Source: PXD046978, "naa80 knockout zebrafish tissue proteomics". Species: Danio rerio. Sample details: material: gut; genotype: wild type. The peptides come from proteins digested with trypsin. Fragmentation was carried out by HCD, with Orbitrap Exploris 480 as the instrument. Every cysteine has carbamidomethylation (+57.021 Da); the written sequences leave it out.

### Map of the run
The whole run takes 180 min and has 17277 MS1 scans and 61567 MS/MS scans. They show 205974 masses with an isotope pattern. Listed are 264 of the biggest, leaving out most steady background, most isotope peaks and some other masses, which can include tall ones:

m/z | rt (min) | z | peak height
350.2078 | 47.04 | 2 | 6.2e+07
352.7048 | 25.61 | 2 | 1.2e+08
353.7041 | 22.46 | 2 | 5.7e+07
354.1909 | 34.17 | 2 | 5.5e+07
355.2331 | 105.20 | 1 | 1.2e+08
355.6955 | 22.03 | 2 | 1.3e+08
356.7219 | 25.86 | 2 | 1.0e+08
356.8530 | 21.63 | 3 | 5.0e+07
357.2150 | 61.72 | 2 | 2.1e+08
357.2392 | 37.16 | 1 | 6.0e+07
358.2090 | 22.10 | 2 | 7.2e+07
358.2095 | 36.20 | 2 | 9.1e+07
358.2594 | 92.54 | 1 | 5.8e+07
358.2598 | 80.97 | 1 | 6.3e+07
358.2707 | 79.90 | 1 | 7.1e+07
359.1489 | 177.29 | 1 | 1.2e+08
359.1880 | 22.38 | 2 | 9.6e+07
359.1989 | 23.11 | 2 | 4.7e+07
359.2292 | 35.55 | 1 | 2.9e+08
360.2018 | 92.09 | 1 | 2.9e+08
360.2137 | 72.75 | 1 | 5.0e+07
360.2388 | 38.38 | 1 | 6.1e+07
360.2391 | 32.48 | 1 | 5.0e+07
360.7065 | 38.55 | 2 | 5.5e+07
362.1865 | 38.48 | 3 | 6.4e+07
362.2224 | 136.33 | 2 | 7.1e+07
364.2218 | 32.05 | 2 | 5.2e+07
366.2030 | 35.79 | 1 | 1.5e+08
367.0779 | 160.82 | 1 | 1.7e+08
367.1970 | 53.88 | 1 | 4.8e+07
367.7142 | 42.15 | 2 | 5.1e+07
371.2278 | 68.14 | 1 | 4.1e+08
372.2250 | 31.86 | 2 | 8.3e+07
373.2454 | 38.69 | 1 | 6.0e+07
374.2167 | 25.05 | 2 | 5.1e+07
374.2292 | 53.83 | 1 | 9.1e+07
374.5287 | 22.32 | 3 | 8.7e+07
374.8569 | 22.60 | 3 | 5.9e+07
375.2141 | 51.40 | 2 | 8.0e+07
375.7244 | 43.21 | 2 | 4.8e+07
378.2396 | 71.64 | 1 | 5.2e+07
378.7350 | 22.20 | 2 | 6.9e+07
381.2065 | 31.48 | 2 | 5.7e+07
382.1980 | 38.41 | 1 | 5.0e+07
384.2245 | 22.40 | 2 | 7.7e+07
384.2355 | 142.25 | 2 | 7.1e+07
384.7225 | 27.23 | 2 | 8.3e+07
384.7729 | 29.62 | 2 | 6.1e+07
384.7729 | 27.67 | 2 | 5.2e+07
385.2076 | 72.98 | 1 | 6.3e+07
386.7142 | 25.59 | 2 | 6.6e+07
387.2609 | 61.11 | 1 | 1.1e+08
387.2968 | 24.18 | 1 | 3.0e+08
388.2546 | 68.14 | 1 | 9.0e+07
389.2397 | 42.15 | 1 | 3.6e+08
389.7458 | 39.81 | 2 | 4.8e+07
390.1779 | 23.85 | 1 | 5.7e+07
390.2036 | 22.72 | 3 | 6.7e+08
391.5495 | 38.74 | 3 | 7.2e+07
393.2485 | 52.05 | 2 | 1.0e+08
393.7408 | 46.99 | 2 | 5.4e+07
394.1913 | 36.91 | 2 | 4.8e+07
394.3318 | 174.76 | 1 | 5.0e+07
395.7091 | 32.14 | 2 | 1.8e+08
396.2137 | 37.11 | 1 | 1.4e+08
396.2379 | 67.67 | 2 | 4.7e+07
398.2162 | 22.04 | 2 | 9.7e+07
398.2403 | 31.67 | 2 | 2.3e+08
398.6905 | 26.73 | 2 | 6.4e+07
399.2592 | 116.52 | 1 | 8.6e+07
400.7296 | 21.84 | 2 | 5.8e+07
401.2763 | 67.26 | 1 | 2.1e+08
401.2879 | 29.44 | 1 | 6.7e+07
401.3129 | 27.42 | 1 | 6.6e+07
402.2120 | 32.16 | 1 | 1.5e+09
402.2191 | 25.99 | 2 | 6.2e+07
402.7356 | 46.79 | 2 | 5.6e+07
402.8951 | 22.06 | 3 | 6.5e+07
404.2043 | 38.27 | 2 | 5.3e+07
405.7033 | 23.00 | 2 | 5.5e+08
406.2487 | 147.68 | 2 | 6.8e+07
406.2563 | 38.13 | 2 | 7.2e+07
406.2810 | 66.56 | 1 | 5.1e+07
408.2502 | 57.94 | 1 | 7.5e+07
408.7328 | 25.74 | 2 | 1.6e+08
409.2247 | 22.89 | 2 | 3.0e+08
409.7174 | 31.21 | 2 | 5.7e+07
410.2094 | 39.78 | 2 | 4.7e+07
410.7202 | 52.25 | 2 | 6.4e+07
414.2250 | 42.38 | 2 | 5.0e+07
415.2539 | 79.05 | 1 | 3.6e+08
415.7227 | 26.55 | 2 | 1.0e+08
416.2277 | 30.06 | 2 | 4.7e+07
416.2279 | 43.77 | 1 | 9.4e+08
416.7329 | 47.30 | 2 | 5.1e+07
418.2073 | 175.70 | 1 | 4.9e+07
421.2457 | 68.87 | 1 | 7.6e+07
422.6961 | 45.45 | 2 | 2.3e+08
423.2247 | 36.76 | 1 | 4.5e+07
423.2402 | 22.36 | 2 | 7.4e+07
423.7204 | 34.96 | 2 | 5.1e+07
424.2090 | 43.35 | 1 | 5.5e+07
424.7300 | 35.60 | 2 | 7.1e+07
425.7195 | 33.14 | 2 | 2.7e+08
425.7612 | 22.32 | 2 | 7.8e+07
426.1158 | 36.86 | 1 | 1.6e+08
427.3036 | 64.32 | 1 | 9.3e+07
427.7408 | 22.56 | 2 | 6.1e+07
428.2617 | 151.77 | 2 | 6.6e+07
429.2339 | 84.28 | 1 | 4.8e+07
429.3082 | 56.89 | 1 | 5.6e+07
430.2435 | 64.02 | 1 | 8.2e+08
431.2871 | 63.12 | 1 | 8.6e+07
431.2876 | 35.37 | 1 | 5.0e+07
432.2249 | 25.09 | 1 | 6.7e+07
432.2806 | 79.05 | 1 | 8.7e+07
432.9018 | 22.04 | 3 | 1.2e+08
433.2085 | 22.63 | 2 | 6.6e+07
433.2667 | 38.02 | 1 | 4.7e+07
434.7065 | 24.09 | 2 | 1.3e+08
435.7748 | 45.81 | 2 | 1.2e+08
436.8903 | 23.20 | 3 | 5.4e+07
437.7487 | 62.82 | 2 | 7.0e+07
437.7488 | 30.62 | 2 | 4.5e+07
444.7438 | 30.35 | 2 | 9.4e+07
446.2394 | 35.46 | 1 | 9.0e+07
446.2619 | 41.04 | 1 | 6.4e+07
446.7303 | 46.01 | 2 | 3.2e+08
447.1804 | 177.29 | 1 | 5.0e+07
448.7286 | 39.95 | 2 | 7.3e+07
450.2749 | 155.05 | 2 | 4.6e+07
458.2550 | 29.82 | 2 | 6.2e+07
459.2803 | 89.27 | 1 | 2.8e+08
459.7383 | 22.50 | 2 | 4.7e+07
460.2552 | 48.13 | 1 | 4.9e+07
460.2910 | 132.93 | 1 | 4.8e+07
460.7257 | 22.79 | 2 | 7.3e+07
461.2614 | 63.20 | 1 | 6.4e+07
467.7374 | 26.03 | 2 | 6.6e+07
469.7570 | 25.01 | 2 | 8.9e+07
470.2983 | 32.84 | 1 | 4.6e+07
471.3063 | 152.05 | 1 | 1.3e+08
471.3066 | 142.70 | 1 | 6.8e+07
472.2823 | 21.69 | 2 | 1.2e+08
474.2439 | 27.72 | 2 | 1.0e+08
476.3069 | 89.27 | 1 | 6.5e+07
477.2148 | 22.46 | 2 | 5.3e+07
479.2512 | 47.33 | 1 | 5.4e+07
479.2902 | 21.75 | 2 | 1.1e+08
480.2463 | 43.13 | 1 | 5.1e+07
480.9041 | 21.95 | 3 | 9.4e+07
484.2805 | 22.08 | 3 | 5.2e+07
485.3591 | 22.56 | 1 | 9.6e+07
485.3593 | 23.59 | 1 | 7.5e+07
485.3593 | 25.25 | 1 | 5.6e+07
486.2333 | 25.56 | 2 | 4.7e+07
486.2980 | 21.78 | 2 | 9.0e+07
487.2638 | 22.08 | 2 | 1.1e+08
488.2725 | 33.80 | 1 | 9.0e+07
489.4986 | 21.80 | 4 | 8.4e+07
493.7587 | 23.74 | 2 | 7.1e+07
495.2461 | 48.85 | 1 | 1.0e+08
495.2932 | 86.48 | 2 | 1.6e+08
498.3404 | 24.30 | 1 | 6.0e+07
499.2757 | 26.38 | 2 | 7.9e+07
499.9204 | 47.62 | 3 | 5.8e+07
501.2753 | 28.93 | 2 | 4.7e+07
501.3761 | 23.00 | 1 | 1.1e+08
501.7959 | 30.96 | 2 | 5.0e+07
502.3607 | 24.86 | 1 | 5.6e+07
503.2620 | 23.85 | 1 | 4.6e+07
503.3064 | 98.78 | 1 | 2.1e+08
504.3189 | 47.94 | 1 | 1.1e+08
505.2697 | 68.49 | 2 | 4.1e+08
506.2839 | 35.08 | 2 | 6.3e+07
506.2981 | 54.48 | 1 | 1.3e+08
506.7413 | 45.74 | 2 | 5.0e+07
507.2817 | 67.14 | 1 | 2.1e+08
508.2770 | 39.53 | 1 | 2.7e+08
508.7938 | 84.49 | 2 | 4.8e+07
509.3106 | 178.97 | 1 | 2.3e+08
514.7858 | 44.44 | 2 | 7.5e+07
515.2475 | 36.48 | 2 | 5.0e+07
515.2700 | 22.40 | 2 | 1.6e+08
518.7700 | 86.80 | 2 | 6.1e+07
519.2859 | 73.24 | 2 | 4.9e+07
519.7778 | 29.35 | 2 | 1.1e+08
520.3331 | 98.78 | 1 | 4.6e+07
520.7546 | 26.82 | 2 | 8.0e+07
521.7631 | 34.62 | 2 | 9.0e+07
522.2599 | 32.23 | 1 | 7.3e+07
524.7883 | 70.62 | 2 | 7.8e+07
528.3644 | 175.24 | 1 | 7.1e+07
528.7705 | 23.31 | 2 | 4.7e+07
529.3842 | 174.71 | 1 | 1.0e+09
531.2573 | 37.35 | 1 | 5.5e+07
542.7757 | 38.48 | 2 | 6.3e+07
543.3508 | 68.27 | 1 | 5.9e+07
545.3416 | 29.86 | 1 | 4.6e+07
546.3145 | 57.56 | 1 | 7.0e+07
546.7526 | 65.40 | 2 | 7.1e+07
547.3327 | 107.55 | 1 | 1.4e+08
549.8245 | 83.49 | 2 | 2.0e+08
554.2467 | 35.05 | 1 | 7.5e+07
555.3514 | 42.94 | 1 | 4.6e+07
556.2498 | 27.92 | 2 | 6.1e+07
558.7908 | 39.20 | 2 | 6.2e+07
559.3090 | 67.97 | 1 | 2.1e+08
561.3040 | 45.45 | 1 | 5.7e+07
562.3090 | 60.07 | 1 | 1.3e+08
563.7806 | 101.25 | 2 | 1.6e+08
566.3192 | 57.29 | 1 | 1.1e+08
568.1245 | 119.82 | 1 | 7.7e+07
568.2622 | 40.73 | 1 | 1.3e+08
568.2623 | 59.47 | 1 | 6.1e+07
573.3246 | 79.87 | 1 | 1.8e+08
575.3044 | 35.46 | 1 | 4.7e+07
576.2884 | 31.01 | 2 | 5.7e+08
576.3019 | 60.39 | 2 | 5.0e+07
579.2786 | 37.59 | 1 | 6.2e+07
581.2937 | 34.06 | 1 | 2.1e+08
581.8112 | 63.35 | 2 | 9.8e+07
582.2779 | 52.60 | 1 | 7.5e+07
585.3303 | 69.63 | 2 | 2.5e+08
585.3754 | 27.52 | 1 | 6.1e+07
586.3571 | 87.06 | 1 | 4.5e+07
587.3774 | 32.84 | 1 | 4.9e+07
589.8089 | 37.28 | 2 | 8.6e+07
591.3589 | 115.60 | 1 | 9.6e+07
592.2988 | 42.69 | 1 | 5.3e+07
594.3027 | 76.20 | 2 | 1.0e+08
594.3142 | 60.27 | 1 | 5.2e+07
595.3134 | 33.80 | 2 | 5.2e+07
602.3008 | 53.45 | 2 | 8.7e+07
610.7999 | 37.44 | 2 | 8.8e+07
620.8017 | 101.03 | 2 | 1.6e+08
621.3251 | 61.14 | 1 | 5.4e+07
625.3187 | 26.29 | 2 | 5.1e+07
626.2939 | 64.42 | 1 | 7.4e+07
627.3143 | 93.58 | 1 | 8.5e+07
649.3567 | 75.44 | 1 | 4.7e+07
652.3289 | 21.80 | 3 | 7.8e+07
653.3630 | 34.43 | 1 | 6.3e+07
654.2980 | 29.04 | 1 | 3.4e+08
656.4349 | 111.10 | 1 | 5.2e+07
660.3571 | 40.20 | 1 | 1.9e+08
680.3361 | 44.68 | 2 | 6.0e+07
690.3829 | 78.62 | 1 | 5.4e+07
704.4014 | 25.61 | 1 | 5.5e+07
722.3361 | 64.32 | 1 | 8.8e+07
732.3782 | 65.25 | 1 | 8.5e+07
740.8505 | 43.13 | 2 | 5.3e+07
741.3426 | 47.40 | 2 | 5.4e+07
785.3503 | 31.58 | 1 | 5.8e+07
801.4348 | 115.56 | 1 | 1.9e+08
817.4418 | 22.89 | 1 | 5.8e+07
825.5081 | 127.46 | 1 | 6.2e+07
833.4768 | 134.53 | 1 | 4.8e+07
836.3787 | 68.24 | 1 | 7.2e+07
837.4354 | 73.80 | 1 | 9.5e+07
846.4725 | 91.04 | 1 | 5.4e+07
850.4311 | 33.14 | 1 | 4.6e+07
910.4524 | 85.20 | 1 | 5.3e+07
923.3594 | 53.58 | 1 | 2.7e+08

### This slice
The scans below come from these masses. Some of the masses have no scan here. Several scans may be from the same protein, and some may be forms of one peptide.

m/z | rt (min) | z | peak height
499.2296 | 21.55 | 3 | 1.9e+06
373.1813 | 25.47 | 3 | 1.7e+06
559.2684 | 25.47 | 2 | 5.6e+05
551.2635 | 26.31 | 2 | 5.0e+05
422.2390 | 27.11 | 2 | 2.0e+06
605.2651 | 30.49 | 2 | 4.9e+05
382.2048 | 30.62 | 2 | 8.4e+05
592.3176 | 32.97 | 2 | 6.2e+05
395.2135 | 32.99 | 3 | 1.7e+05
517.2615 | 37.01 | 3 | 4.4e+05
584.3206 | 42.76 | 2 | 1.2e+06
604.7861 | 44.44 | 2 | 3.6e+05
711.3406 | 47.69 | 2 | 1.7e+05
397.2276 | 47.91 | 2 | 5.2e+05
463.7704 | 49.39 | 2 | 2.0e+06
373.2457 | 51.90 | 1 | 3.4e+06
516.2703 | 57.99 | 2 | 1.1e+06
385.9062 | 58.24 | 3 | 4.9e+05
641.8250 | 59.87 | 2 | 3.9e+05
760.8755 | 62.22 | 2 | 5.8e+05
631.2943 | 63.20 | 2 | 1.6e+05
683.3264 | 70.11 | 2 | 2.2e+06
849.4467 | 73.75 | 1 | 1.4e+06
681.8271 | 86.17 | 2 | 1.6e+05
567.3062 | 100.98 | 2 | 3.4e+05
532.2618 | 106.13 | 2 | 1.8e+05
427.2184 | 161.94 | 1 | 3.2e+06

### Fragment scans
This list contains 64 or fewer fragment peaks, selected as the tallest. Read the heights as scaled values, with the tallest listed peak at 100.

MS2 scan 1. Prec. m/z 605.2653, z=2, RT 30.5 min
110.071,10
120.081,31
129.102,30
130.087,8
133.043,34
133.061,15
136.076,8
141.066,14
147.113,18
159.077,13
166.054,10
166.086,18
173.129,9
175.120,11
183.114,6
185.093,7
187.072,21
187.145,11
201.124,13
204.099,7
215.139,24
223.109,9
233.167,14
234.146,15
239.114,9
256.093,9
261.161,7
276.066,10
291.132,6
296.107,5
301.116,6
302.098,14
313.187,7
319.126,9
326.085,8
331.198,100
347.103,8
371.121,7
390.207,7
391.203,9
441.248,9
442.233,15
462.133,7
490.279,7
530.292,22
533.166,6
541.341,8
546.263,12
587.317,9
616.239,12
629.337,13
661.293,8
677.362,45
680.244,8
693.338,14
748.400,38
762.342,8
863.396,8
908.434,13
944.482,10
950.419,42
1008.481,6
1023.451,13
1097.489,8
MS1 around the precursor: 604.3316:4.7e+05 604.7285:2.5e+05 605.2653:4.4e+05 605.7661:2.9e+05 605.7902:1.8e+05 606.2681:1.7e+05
Likeliest peptide: ADDCAFAQPSK (high, 99%)
Source protein: Triokinase/FMN cyclase (tkfc, Q08CB4)
Fragment annotation:
120.081	imm(F)
129.102	y1-18
130.087	y1-17
133.043	imm(C(cam))
147.113	y1
159.077	a2
185.093	int. PS
187.072	b2
234.146	y2
276.066	int. DC
302.098	b3
313.187	y3-18
331.198	y3
347.103	int. DCA
441.248	y4-18
442.233	y4-17
462.133	b4
530.292	y5
533.166	b5
677.362	y6
680.244	b6
748.400	y7
908.434	y8
1023.451	y9

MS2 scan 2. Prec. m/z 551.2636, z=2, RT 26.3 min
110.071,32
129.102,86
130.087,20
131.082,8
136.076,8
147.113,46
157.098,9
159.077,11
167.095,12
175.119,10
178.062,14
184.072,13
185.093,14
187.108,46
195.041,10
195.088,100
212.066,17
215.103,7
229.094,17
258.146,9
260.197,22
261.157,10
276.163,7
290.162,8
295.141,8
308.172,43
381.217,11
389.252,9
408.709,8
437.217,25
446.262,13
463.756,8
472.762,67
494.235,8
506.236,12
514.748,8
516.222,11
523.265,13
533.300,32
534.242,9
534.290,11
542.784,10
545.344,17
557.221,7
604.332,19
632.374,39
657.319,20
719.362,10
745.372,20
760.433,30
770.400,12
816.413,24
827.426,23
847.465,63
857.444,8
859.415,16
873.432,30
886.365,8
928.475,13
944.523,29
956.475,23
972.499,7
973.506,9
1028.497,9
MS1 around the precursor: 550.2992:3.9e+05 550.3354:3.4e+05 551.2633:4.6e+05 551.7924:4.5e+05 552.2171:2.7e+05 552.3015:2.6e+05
Likeliest peptide: NNGPDASADLK (high, 99%)
Source protein: protein-tyrosine-phosphatase (ptprh, A0A8M6YYB8)
Fragment annotation:
129.102	y1-18
130.087	y1-17
147.113	y1
212.066	b2-17
229.094	b2
258.146	y5-18^2
260.197	y2
408.709	y8^2
437.217	y9^2
446.262	y4
533.300	y5
557.221	int. PDASAD
604.332	y6
719.362	y7
816.413	y8
873.432	y9

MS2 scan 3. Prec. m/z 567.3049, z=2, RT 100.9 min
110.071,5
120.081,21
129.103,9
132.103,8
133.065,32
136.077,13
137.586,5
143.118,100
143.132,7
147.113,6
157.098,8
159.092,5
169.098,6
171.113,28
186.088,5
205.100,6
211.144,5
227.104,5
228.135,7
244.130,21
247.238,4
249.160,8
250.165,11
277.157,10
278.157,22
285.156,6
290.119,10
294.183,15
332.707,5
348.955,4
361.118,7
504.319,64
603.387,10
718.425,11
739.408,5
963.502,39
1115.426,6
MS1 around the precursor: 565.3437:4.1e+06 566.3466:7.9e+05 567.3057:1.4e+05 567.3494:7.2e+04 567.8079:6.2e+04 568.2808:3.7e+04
Likeliest peptide: AVGGMDVPLFK (high, 99%)
Source protein: UDP-glucose ceramide glucosyltransferase-like 1 (uggt1, A0A8M9QEQ5)
Fragment annotation:
120.081	imm(F)
129.103	y1-18
143.118	a2
147.113	y1
157.098	int. VG
171.113	b2
211.144	int. PL
228.135	b3
277.157	y2-17
285.156	b4
294.183	y2
361.118	int. GGMD
504.319	y4
603.387	y5
963.502	y9

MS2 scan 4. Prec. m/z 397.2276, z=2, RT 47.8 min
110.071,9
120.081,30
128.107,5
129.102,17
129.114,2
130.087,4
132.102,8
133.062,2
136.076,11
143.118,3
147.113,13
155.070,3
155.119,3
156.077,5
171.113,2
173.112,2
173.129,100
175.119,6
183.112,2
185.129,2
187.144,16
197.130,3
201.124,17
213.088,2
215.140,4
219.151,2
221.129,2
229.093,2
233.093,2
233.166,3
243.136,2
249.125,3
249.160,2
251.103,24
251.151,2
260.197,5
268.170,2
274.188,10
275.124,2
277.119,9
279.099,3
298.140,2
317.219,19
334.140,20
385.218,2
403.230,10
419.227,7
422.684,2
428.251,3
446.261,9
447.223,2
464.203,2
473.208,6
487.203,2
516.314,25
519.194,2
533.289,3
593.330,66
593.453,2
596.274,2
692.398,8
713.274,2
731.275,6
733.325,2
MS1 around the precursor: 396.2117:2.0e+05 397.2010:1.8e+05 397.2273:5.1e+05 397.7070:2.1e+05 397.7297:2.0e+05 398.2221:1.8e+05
Likeliest peptide: TVFEGLK (high, 99%)
Source protein: protein-tyrosine-phosphatase (ptprh, A0A8M6YYB8)
Fragment annotation:
120.081	imm(F)
129.102	y1-18
130.087	y1-17
143.118	int. GL-28
147.113	y1
171.113	int. GL
173.129	a2
183.112	b2-18
201.124	b2
249.125	int. FE-28
260.197	y2
277.119	int. FE
317.219	y3
334.140	int. FEG
428.251	y4-18
446.261	y4
447.223	int. FEGL
593.330	y5
692.398	y6

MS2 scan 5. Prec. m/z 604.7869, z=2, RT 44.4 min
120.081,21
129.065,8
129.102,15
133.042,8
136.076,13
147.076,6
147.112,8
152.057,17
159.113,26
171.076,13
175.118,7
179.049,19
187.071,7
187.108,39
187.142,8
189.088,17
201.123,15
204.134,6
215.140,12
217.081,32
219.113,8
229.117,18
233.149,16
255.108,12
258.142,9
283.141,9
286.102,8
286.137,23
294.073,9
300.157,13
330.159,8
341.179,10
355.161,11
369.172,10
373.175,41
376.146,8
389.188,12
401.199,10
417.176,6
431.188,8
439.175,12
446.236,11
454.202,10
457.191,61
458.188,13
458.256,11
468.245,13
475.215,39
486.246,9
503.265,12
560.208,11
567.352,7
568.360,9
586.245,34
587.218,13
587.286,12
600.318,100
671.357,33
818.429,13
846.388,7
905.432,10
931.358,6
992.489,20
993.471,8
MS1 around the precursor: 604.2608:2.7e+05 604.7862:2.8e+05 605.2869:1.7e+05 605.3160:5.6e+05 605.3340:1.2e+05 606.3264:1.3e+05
Likeliest peptide: TDSSFAPGPMAK (high, 99%)
Source protein: UDP-glucose ceramide glucosyltransferase-like 1 (uggt1, A0A8M9QEQ5)
Fragment annotation:
120.081	imm(F)
129.102	y1-18
147.112	y1
189.088	a2
201.123	y2-17
217.081	b2
286.102	b3-18
401.199	y8-17^2
446.236	y4
486.246	y5-17
503.265	y5
600.318	y6
671.357	y7
818.429	y8
992.489	y10

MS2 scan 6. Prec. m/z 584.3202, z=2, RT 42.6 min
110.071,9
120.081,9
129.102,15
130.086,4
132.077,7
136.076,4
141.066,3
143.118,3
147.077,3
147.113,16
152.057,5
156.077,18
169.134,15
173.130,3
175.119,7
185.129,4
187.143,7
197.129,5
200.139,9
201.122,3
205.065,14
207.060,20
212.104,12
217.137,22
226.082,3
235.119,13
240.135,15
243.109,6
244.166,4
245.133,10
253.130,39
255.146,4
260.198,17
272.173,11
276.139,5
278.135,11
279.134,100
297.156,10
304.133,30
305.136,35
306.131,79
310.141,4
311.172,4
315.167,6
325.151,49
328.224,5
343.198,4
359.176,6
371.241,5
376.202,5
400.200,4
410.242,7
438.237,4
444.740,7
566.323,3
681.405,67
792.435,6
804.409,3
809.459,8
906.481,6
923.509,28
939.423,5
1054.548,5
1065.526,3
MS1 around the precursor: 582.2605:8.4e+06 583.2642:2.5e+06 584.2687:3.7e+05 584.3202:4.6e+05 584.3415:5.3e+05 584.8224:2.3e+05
Likeliest peptide: IMNQPNVVPR (high, 99%)
Source protein: UDP-glucose ceramide glucosyltransferase-like 1 (uggt1, A0A8M9QEQ5)
Fragment annotation:
175.119	y1
217.137	a2
245.133	b2
255.146	y2-17
272.173	y2
311.172	int. PNV
359.176	b3
371.241	y3
410.242	int. PNVV
681.405	y6
792.435	y7-17
809.459	y7
906.481	y8-17
923.509	y8
1054.548	y9

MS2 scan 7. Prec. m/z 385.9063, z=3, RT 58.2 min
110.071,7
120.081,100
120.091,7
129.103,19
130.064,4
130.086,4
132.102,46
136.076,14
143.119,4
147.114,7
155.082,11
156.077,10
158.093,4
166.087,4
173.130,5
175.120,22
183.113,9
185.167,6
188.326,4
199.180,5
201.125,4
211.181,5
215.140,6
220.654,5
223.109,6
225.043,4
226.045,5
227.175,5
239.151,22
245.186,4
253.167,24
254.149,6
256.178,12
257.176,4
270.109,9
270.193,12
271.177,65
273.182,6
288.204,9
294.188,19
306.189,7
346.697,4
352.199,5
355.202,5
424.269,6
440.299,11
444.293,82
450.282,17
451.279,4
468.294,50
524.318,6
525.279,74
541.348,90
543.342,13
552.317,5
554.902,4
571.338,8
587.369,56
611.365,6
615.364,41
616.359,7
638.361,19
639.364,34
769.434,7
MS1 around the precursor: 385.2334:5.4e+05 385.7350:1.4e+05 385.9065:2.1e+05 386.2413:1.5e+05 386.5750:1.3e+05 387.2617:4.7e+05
Likeliest peptide: LRPTFPGVIR (high, 99%)
Source protein: UDP-glucose ceramide glucosyltransferase-like 1 (uggt1, A0A8M9QEQ5)
Fragment annotation:
120.081	imm(F)
155.082	int. PG
158.093	y1-17
175.120	y1
253.167	b2-17
254.149	int. PGV
270.193	b2
271.177	y5^2
288.204	y2
440.299	a4
444.293	y4
450.282	b4-18
468.294	b4
524.318	y5-17
541.348	y5
587.369	a5
615.364	b5
769.434	b7

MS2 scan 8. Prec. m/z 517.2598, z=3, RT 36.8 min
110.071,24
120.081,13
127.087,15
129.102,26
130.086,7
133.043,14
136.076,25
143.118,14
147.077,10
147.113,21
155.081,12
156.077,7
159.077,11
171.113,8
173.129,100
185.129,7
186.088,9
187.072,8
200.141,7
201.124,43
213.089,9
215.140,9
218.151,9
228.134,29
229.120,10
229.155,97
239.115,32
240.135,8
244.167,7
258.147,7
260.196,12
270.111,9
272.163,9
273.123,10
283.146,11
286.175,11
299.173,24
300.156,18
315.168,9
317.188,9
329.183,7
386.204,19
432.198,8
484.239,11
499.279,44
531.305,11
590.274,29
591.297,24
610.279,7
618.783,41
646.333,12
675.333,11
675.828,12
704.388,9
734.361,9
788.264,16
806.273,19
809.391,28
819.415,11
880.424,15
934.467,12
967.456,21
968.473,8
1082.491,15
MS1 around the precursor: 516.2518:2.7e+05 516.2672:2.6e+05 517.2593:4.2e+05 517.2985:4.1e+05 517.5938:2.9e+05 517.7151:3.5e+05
Likeliest peptide: SILGPDSAYDNNRK (high, 99%)
Source protein: UDP-glucose ceramide glucosyltransferase-like 1 (uggt1, A0A8M9QEQ5)
Fragment annotation:
129.102	y1-18
130.086	y1-17
136.076	imm(Y)
147.113	y1
173.129	a2
201.124	b2
270.111	int. GPD
432.198	y7-17^2
484.239	y8^2
531.305	y4
590.274	y10^2
610.279	y11-17^2
618.783	y11^2
646.333	y5
675.333	y12^2
809.391	y6
880.424	y7
967.456	y8
1082.491	y9

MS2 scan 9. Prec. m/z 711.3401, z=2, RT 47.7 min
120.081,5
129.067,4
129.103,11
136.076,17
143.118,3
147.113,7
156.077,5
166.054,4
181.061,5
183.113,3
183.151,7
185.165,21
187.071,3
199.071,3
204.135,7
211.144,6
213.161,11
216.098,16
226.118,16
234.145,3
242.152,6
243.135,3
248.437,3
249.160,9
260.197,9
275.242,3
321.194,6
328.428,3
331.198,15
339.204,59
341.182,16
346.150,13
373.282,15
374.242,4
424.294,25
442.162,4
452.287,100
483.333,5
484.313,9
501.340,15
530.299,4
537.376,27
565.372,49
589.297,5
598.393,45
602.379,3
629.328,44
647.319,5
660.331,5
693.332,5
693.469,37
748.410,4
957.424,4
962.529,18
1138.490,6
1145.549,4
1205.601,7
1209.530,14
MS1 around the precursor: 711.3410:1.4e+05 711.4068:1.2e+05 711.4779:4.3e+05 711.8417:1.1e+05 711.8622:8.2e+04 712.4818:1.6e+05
Against scan 1, the neutral mass is about 212.15 Da heavier. Recurring here: scan 1's y1, y2, y3, y5 and y7.
Likeliest peptide: IVADDCAFAQPSK (medium, 80%) or something unlisted (very low, 20%)
Source protein: Triokinase/FMN cyclase (tkfc, Q08CB4), if the peptide is right
Fragment annotation:
120.081	imm(F)
129.103	y1-18
147.113	y1
185.165	a2
213.161	b2
234.145	y2
331.198	y3
530.299	y5
660.331	y6-17
748.410	y7
1138.490	y10
1209.530	y11

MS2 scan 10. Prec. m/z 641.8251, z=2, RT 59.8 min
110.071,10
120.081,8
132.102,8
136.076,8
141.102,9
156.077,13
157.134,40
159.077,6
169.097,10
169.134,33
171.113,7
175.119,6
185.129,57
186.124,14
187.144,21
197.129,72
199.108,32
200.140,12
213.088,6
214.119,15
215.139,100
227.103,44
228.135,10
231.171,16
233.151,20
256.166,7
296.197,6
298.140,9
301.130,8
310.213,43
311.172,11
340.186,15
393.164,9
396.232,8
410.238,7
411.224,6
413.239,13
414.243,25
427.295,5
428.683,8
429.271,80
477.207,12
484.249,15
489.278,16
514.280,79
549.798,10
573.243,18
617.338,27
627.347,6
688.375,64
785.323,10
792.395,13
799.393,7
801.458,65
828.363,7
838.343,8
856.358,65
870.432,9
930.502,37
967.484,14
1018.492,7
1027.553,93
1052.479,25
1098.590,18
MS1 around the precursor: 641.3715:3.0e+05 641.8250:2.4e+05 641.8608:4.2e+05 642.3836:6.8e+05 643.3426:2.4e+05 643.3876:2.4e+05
Likeliest peptide: YHSANPDAPVVI (fairly high, 85%) or something unlisted (very low, 15%)
Source protein: UDP-glucose ceramide glucosyltransferase-like 1 (uggt1, A0A8M9QEQ5)
Fragment annotation:
110.071	imm(H)
132.102	y1
136.076	imm(Y)
231.171	y2
301.130	b2
393.164	b7^2
427.295	y4
428.683	b8^2
477.207	b9^2
573.243	b5
785.323	b7
828.363	a8
838.343	b8-18
856.358	b8
1052.479	b10

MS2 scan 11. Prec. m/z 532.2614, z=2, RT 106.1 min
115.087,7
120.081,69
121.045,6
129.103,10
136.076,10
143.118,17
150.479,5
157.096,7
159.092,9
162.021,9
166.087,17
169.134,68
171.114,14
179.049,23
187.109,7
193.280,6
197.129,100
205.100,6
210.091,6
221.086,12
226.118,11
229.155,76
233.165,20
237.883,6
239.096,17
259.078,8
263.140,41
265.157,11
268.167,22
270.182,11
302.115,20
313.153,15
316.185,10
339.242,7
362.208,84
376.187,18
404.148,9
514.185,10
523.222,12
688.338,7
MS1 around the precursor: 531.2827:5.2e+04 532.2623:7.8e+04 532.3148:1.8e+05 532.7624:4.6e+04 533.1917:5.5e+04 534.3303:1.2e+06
Likeliest peptide: FLDM(+15.99)PQSPL (high, 98%)
Source protein: UDP-glucose ceramide glucosyltransferase-like 1 (uggt1, A0A8M9QEQ5)
Fragment annotation:
120.081	imm(F)
229.155	y2
233.165	a2
313.153	int. PQS
316.185	y3
376.187	b3
523.222	b4
688.338	y6

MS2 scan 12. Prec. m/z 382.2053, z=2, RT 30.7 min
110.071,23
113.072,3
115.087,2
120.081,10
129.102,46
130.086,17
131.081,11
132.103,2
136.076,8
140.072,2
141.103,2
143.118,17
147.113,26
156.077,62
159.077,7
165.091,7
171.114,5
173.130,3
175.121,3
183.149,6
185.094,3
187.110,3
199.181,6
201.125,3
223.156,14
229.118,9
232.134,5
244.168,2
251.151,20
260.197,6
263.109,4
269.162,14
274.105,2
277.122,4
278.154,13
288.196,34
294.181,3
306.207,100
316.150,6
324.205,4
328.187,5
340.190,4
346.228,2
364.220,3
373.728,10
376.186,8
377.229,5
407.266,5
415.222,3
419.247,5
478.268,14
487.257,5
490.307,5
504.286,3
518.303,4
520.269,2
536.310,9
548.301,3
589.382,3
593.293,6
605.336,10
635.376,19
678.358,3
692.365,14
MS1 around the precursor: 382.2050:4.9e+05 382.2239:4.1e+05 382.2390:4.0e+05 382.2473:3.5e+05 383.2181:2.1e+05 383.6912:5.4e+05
Likeliest peptide: ASDLVMK (high, 99%)
Source protein: UDP-glucose ceramide glucosyltransferase-like 1 (uggt1, A0A8M9QEQ5)
Fragment annotation:
129.102	y1-18
130.086	y1-17
131.081	a2
147.113	y1
159.077	b2
274.105	b3
278.154	y2
490.307	y4
605.336	y5
692.365	y6

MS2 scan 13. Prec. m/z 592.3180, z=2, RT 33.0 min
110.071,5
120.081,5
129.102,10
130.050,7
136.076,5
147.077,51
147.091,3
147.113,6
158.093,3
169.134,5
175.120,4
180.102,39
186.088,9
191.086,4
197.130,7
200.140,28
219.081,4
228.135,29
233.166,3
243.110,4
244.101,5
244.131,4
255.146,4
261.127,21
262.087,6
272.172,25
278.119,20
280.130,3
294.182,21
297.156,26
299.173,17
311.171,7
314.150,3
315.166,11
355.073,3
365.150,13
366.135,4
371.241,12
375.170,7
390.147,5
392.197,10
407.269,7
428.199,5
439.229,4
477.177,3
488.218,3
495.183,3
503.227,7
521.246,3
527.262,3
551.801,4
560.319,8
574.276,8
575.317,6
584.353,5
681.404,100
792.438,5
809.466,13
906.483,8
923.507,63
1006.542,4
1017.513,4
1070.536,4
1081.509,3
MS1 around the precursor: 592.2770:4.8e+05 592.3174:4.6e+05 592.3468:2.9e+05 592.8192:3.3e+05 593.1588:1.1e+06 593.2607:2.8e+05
Relative to scan 6, this peptide measures about 16.00 Da heavier. The peaks in common include that scan's y1, y2, y3, y6, y7 and y8. Moved by the same mass: that scan's b2 to 261.127, b3 to 375.170, y9 to 1070.536.
Likeliest peptide: IM(+15.99)NQPNVVPR (high, 99%)
Source protein: UDP-glucose ceramide glucosyltransferase-like 1 (uggt1, A0A8M9QEQ5)
Fragment annotation:
158.093	y1-17
175.120	y1
197.130	b2-64
255.146	y2-17
261.127	b2
272.172	y2
311.171	b3-64
371.241	y3
375.170	b3
390.147	int. M(+15.99)NQ
439.229	b4-64
503.227	b4
527.262	y9-17^2
560.319	p-64^2
584.353	y5
681.404	y6
792.438	y7-17
809.466	y7
906.483	y8-17
923.507	y8
1006.542	y9-64
1070.536	y9

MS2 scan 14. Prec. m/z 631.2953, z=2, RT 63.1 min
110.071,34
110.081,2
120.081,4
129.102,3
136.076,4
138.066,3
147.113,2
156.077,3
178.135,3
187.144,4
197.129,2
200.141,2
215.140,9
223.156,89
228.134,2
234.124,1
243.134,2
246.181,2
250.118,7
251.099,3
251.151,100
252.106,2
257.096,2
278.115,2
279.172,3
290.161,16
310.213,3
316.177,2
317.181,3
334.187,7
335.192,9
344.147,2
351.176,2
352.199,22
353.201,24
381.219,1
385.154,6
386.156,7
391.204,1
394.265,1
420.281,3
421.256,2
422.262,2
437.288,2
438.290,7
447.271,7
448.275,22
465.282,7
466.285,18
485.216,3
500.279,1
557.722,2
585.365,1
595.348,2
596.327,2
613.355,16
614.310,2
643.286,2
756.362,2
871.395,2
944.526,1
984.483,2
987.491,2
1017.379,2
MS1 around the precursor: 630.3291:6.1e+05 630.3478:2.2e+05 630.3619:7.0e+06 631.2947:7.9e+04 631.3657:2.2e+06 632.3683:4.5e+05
Likeliest peptide: NYLDLSATNNH (medium, 75%) or something unlisted (very low, 25%)
Source protein: UDP-glucose ceramide glucosyltransferase-like 1 (uggt1, A0A8M9QEQ5), if the peptide is right
Fragment annotation:
110.071	imm(H)
136.076	imm(Y)
138.066	y1-18
156.077	y1
250.118	a2
278.115	b2
391.204	b3
485.216	y4
643.286	y6
756.362	y7
871.395	y8
984.483	y9

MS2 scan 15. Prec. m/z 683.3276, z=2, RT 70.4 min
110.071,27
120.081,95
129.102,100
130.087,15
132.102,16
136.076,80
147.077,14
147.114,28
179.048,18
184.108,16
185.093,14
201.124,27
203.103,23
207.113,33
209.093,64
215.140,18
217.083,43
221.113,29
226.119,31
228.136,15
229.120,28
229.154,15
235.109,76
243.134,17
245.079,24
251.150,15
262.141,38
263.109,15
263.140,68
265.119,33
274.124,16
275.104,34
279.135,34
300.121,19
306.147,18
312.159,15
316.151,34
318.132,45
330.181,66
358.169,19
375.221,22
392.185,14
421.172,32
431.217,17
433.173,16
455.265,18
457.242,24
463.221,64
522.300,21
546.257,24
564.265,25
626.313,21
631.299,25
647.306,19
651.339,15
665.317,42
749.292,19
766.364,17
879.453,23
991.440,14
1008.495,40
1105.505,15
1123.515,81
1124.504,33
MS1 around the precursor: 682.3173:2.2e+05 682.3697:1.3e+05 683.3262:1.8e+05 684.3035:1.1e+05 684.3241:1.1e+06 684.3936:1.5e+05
Likeliest peptide: NKDELDEFLDK (fairly high, 90%)
Source protein: Ribosome biogenesis protein bop1 (bop1, A0JMQ0)
Fragment annotation:
120.081	imm(F)
129.102	y1-18
130.087	y1-17
147.114	y1
226.119	b2-17
262.141	y2
330.181	a3
358.169	b3
375.221	y3
431.217	y7-18^2
522.300	y4
626.313	y10^2
651.339	y5
766.364	y6
879.453	y7
991.440	b8
1008.495	y8
1105.505	y9-18
1123.515	y9

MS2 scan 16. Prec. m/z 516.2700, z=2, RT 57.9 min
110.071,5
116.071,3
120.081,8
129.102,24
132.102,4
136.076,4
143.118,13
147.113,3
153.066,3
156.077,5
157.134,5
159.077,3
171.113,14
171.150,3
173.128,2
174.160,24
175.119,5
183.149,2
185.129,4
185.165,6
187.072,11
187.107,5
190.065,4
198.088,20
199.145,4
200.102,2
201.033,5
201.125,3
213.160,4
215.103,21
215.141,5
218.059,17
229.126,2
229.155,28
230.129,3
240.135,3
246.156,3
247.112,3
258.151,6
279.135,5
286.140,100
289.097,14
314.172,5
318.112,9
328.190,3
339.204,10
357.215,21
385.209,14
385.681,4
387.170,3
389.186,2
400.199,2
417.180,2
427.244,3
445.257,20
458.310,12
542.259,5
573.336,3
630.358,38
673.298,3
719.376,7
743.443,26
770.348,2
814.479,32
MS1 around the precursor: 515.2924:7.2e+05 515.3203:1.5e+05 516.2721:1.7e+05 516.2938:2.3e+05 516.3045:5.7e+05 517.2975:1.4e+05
Likeliest peptide: GCALGDIVAR (high, 99%)
Source protein: Triokinase/FMN cyclase (tkfc, Q08CB4)
Fragment annotation:
175.119	y1
190.065	a2
218.059	b2
246.156	y2
286.140	int. LGD
289.097	b3
385.209	int. GDIV
458.310	y4
573.336	y5
630.358	y6
743.443	y7
814.479	y8

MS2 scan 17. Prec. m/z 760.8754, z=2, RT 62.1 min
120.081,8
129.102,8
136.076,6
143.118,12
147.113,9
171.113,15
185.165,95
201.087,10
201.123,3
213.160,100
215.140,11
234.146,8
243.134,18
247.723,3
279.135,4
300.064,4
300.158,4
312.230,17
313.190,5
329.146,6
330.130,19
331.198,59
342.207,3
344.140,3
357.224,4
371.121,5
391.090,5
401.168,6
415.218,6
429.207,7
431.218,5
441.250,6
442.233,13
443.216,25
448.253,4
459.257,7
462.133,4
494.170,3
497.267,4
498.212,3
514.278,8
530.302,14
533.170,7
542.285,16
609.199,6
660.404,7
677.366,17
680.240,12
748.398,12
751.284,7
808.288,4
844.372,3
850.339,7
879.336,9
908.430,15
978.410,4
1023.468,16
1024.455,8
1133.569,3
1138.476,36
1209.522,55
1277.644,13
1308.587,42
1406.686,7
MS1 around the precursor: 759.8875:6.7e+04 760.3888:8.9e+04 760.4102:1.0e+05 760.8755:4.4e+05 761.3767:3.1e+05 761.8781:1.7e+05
Against scan 1, the neutral mass is about 311.22 Da heavier. Recurring here: that scan's y1, y2, y3, y5, y6, y7, y8 and y9. Shifted by that mass: that scan's b5 to 844.372 (b8 here).
Likeliest peptide: VIVADDCAFAQPSK (high, 99%)
Source protein: Triokinase/FMN cyclase (tkfc, Q08CB4)
Fragment annotation:
120.081	imm(F)
129.102	y1-18
143.118	int. VA-28
147.113	y1
171.113	int. VA
185.165	a2
213.160	b2
234.146	y2
312.230	b3
313.190	y3-18
331.198	y3
391.090	int. DDC
401.168	int. VADD
441.250	y4-18
442.233	y4-17
459.257	y4
462.133	int. ADDC
494.170	int. DCAF
530.302	y5
677.366	y6
748.398	y7
844.372	b8
908.430	y8
1023.468	y9
1138.476	y10
1209.522	y11
1308.587	y12

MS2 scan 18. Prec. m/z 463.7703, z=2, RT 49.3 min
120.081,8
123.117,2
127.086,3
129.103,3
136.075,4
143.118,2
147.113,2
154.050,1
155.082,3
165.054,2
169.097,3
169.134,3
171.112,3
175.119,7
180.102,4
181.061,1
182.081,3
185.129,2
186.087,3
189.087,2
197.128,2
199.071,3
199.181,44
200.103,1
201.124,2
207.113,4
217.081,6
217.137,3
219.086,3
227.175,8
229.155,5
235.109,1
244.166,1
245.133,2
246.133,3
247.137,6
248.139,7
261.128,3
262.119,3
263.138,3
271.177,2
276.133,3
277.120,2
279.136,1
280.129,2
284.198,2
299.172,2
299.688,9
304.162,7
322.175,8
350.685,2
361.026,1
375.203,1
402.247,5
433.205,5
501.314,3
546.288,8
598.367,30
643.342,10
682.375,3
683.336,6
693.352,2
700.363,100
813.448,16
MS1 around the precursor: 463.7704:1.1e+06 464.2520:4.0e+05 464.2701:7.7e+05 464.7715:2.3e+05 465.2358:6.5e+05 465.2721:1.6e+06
Likeliest peptide: IIGPLEER (high, 99%)
Source protein: UDP-glucose ceramide glucosyltransferase-like 1 (uggt1, A0A8M9QEQ5)
Fragment annotation:
127.086	int. GP-28
143.118	int. IG-28
155.082	int. GP
171.112	int. IG
175.119	y1
199.181	a2
227.175	b2
284.198	b3
304.162	y2
322.175	y5^2
350.685	y6^2
433.205	y3
546.288	y4
643.342	y5
683.336	y6-17
700.363	y6
813.448	y7

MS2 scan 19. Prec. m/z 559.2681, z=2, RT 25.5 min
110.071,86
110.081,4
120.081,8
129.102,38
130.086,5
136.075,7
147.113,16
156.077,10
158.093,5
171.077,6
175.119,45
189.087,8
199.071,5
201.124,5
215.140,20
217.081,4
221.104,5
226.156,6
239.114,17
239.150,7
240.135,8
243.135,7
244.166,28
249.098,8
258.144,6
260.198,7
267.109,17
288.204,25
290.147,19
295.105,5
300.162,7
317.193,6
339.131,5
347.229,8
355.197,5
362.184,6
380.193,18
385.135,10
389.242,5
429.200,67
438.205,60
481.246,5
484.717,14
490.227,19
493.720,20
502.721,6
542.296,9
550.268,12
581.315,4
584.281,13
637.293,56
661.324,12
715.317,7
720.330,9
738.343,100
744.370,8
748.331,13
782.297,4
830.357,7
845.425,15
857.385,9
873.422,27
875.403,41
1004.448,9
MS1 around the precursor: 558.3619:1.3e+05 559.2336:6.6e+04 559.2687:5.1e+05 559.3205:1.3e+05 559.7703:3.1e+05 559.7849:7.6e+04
Likeliest peptide: IEHTFAEDR (high, 99%)
Source protein: UDP-glucose ceramide glucosyltransferase-like 1 (uggt1, A0A8M9QEQ5)
Fragment annotation:
110.071	imm(H)
120.081	imm(F)
158.093	y1-17
175.119	y1
215.140	a2
221.104	int. HT-18
239.114	int. HT
243.135	b2
249.098	int. EH-18
267.109	int. EH
290.147	y2
362.184	b3-18
380.193	b3
429.200	y7-18^2
438.205	y7^2
481.246	b4
490.227	y4
493.720	y8-18^2
502.721	y8^2
550.268	p-18^2
637.293	y5
720.330	y6-18
738.343	y6
857.385	y7-18
875.403	y7
1004.448	y8

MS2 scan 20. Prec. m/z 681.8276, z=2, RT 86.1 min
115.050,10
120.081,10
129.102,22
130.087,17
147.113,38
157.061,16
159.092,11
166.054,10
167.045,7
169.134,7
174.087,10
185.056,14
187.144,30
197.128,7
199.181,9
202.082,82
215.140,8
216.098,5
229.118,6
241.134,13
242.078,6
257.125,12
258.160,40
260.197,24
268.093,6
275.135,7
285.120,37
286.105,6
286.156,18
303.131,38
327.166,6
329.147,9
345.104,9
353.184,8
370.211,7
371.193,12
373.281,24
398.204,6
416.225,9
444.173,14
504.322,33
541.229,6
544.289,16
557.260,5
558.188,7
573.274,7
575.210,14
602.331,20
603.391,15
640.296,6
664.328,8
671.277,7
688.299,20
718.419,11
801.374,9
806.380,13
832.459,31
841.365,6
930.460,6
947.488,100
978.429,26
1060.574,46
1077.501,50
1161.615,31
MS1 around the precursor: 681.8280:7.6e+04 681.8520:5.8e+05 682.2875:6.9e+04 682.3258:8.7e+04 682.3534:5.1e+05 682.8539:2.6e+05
Likeliest peptide: WVVGDFDQPSGR (medium, 80%) or something unlisted (very low, 20%)
Source protein: UDP-glucose ceramide glucosyltransferase-like 1 (uggt1, A0A8M9QEQ5), if the peptide is right
Fragment annotation:
120.081	imm(F)
159.092	imm(W)
258.160	a2
286.156	b2
416.225	y4
544.289	y5
806.380	y7
978.429	y9
1077.501	y10

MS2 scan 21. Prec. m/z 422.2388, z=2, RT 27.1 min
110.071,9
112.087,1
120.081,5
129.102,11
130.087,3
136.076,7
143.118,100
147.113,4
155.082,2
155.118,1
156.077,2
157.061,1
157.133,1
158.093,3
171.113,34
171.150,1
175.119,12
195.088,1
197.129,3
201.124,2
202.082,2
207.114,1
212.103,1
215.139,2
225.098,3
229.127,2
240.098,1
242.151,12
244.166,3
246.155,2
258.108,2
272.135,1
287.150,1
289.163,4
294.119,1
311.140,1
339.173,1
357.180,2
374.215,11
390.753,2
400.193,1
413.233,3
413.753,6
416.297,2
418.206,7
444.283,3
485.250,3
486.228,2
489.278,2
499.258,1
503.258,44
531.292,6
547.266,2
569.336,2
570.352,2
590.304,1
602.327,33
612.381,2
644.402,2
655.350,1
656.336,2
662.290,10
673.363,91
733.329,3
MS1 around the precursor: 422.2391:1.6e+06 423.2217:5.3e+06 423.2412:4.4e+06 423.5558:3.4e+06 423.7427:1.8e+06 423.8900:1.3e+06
Likeliest peptide: GIAVEQAR (high, 99%)
Source protein: Triokinase/FMN cyclase (tkfc, Q08CB4)
Fragment annotation:
112.087	imm(R-17)
143.118	a2
158.093	y1-17
171.113	b2
175.119	y1
240.098	int. EQ-18
242.151	b3
246.155	y2
258.108	int. EQ
357.180	int. VEQ
374.215	y3
413.233	p-18^2
485.250	y4-18
486.228	y4-17
503.258	y4
602.327	y5
655.350	y6-18
656.336	y6-17
673.363	y6

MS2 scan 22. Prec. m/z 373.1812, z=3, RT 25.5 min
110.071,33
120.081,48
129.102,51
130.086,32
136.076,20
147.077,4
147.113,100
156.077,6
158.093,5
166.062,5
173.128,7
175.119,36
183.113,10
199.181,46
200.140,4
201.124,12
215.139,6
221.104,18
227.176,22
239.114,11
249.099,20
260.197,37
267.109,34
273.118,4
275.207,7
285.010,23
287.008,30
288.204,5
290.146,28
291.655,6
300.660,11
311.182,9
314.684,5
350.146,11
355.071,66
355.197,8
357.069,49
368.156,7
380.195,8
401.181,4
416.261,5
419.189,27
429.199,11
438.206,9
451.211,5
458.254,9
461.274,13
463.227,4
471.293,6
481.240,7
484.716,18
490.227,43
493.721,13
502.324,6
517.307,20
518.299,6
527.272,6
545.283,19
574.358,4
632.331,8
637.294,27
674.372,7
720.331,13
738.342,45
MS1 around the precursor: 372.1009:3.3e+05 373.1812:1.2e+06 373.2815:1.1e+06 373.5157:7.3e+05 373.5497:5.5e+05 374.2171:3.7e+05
Same neutral mass as scan 19, at another charge and at about the same time. Recurring here: scan 19's b3, b4, y1, y2, y4, y5, y6 and y7^2.
Likeliest peptide: IEHTFAEDR (high, 99%)
Source protein: UDP-glucose ceramide glucosyltransferase-like 1 (uggt1, A0A8M9QEQ5)
Fragment annotation:
110.071	imm(H)
120.081	imm(F)
158.093	y1-17
175.119	y1
215.139	a2
273.118	y2-17
290.146	y2
350.146	int. EHT-18
368.156	int. EHT
380.195	b3
401.181	y3-18
419.189	y3
429.199	y7-18^2
438.206	y7^2
463.227	b4-18
481.240	b4
490.227	y4
493.721	y8-18^2
637.294	y5
720.331	y6-18
738.342	y6

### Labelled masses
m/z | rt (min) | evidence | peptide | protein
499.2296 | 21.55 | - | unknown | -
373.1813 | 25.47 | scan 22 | IEHTFAEDR | uggt1
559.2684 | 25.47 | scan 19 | IEHTFAEDR | uggt1
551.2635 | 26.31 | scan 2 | NNGPDASADLK | ptprh
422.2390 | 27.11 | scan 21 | GIAVEQAR | tkfc
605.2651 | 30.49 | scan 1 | ADDCAFAQPSK | tkfc
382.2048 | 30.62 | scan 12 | ASDLVMK | uggt1
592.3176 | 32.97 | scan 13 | IM(+15.99)NQPNVVPR | uggt1
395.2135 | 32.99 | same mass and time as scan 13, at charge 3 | IM(+15.99)NQPNVVPR | uggt1
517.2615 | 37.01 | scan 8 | SILGPDSAYDNNRK | uggt1
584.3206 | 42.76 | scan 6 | IMNQPNVVPR | uggt1
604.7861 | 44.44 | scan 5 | TDSSFAPGPMAK | uggt1
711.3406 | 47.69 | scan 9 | IVADDCAFAQPSK (uncertain) | tkfc, if the peptide is right
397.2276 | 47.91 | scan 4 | TVFEGLK | ptprh
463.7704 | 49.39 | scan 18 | IIGPLEER | uggt1
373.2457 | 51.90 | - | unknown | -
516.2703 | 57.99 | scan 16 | GCALGDIVAR | tkfc
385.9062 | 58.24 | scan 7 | LRPTFPGVIR | uggt1
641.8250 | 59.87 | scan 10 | YHSANPDAPVVI | uggt1
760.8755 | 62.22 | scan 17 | VIVADDCAFAQPSK | tkfc
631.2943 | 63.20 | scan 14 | NYLDLSATNNH (uncertain) | uggt1, if the peptide is right
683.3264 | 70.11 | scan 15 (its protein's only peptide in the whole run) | NKDELDEFLDK | bop1 (rests on one peptide)
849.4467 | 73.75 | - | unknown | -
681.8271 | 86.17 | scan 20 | WVVGDFDQPSGR (uncertain) | uggt1, if the peptide is right
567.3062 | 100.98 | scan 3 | AVGGMDVPLFK | uggt1
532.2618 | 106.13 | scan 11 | FLDM(+15.99)PQSPL | uggt1
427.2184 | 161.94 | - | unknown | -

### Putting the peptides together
- Scans 1, 16, 17 and 21: 4 peptides of Triokinase/FMN cyclase (tkfc, Q08CB4). These scans cover residues 120-127, 136-149 and 172-181 of its 576 residues. Scan 9 may belong here too.
- Scans 2 and 4: 2 peptides of protein-tyrosine-phosphatase (ptprh, A0A8M6YYB8). These scans cover residues 175-181 and 735-745 of its 1068 residues.
- Scans 3, 5, 6, 7, 8, 10, 11, 12, 13, 18, 19 and 22: 10 peptides of UDP-glucose ceramide glucosyltransferase-like 1 (uggt1, A0A8M9QEQ5). These scans cover residues 179-190, 475-484, 598-611, 679-688, 846-856, 893-900, 937-943, 958-966 and 1043-1063 of its 1550 residues. Scans 14 and 20 may belong here too.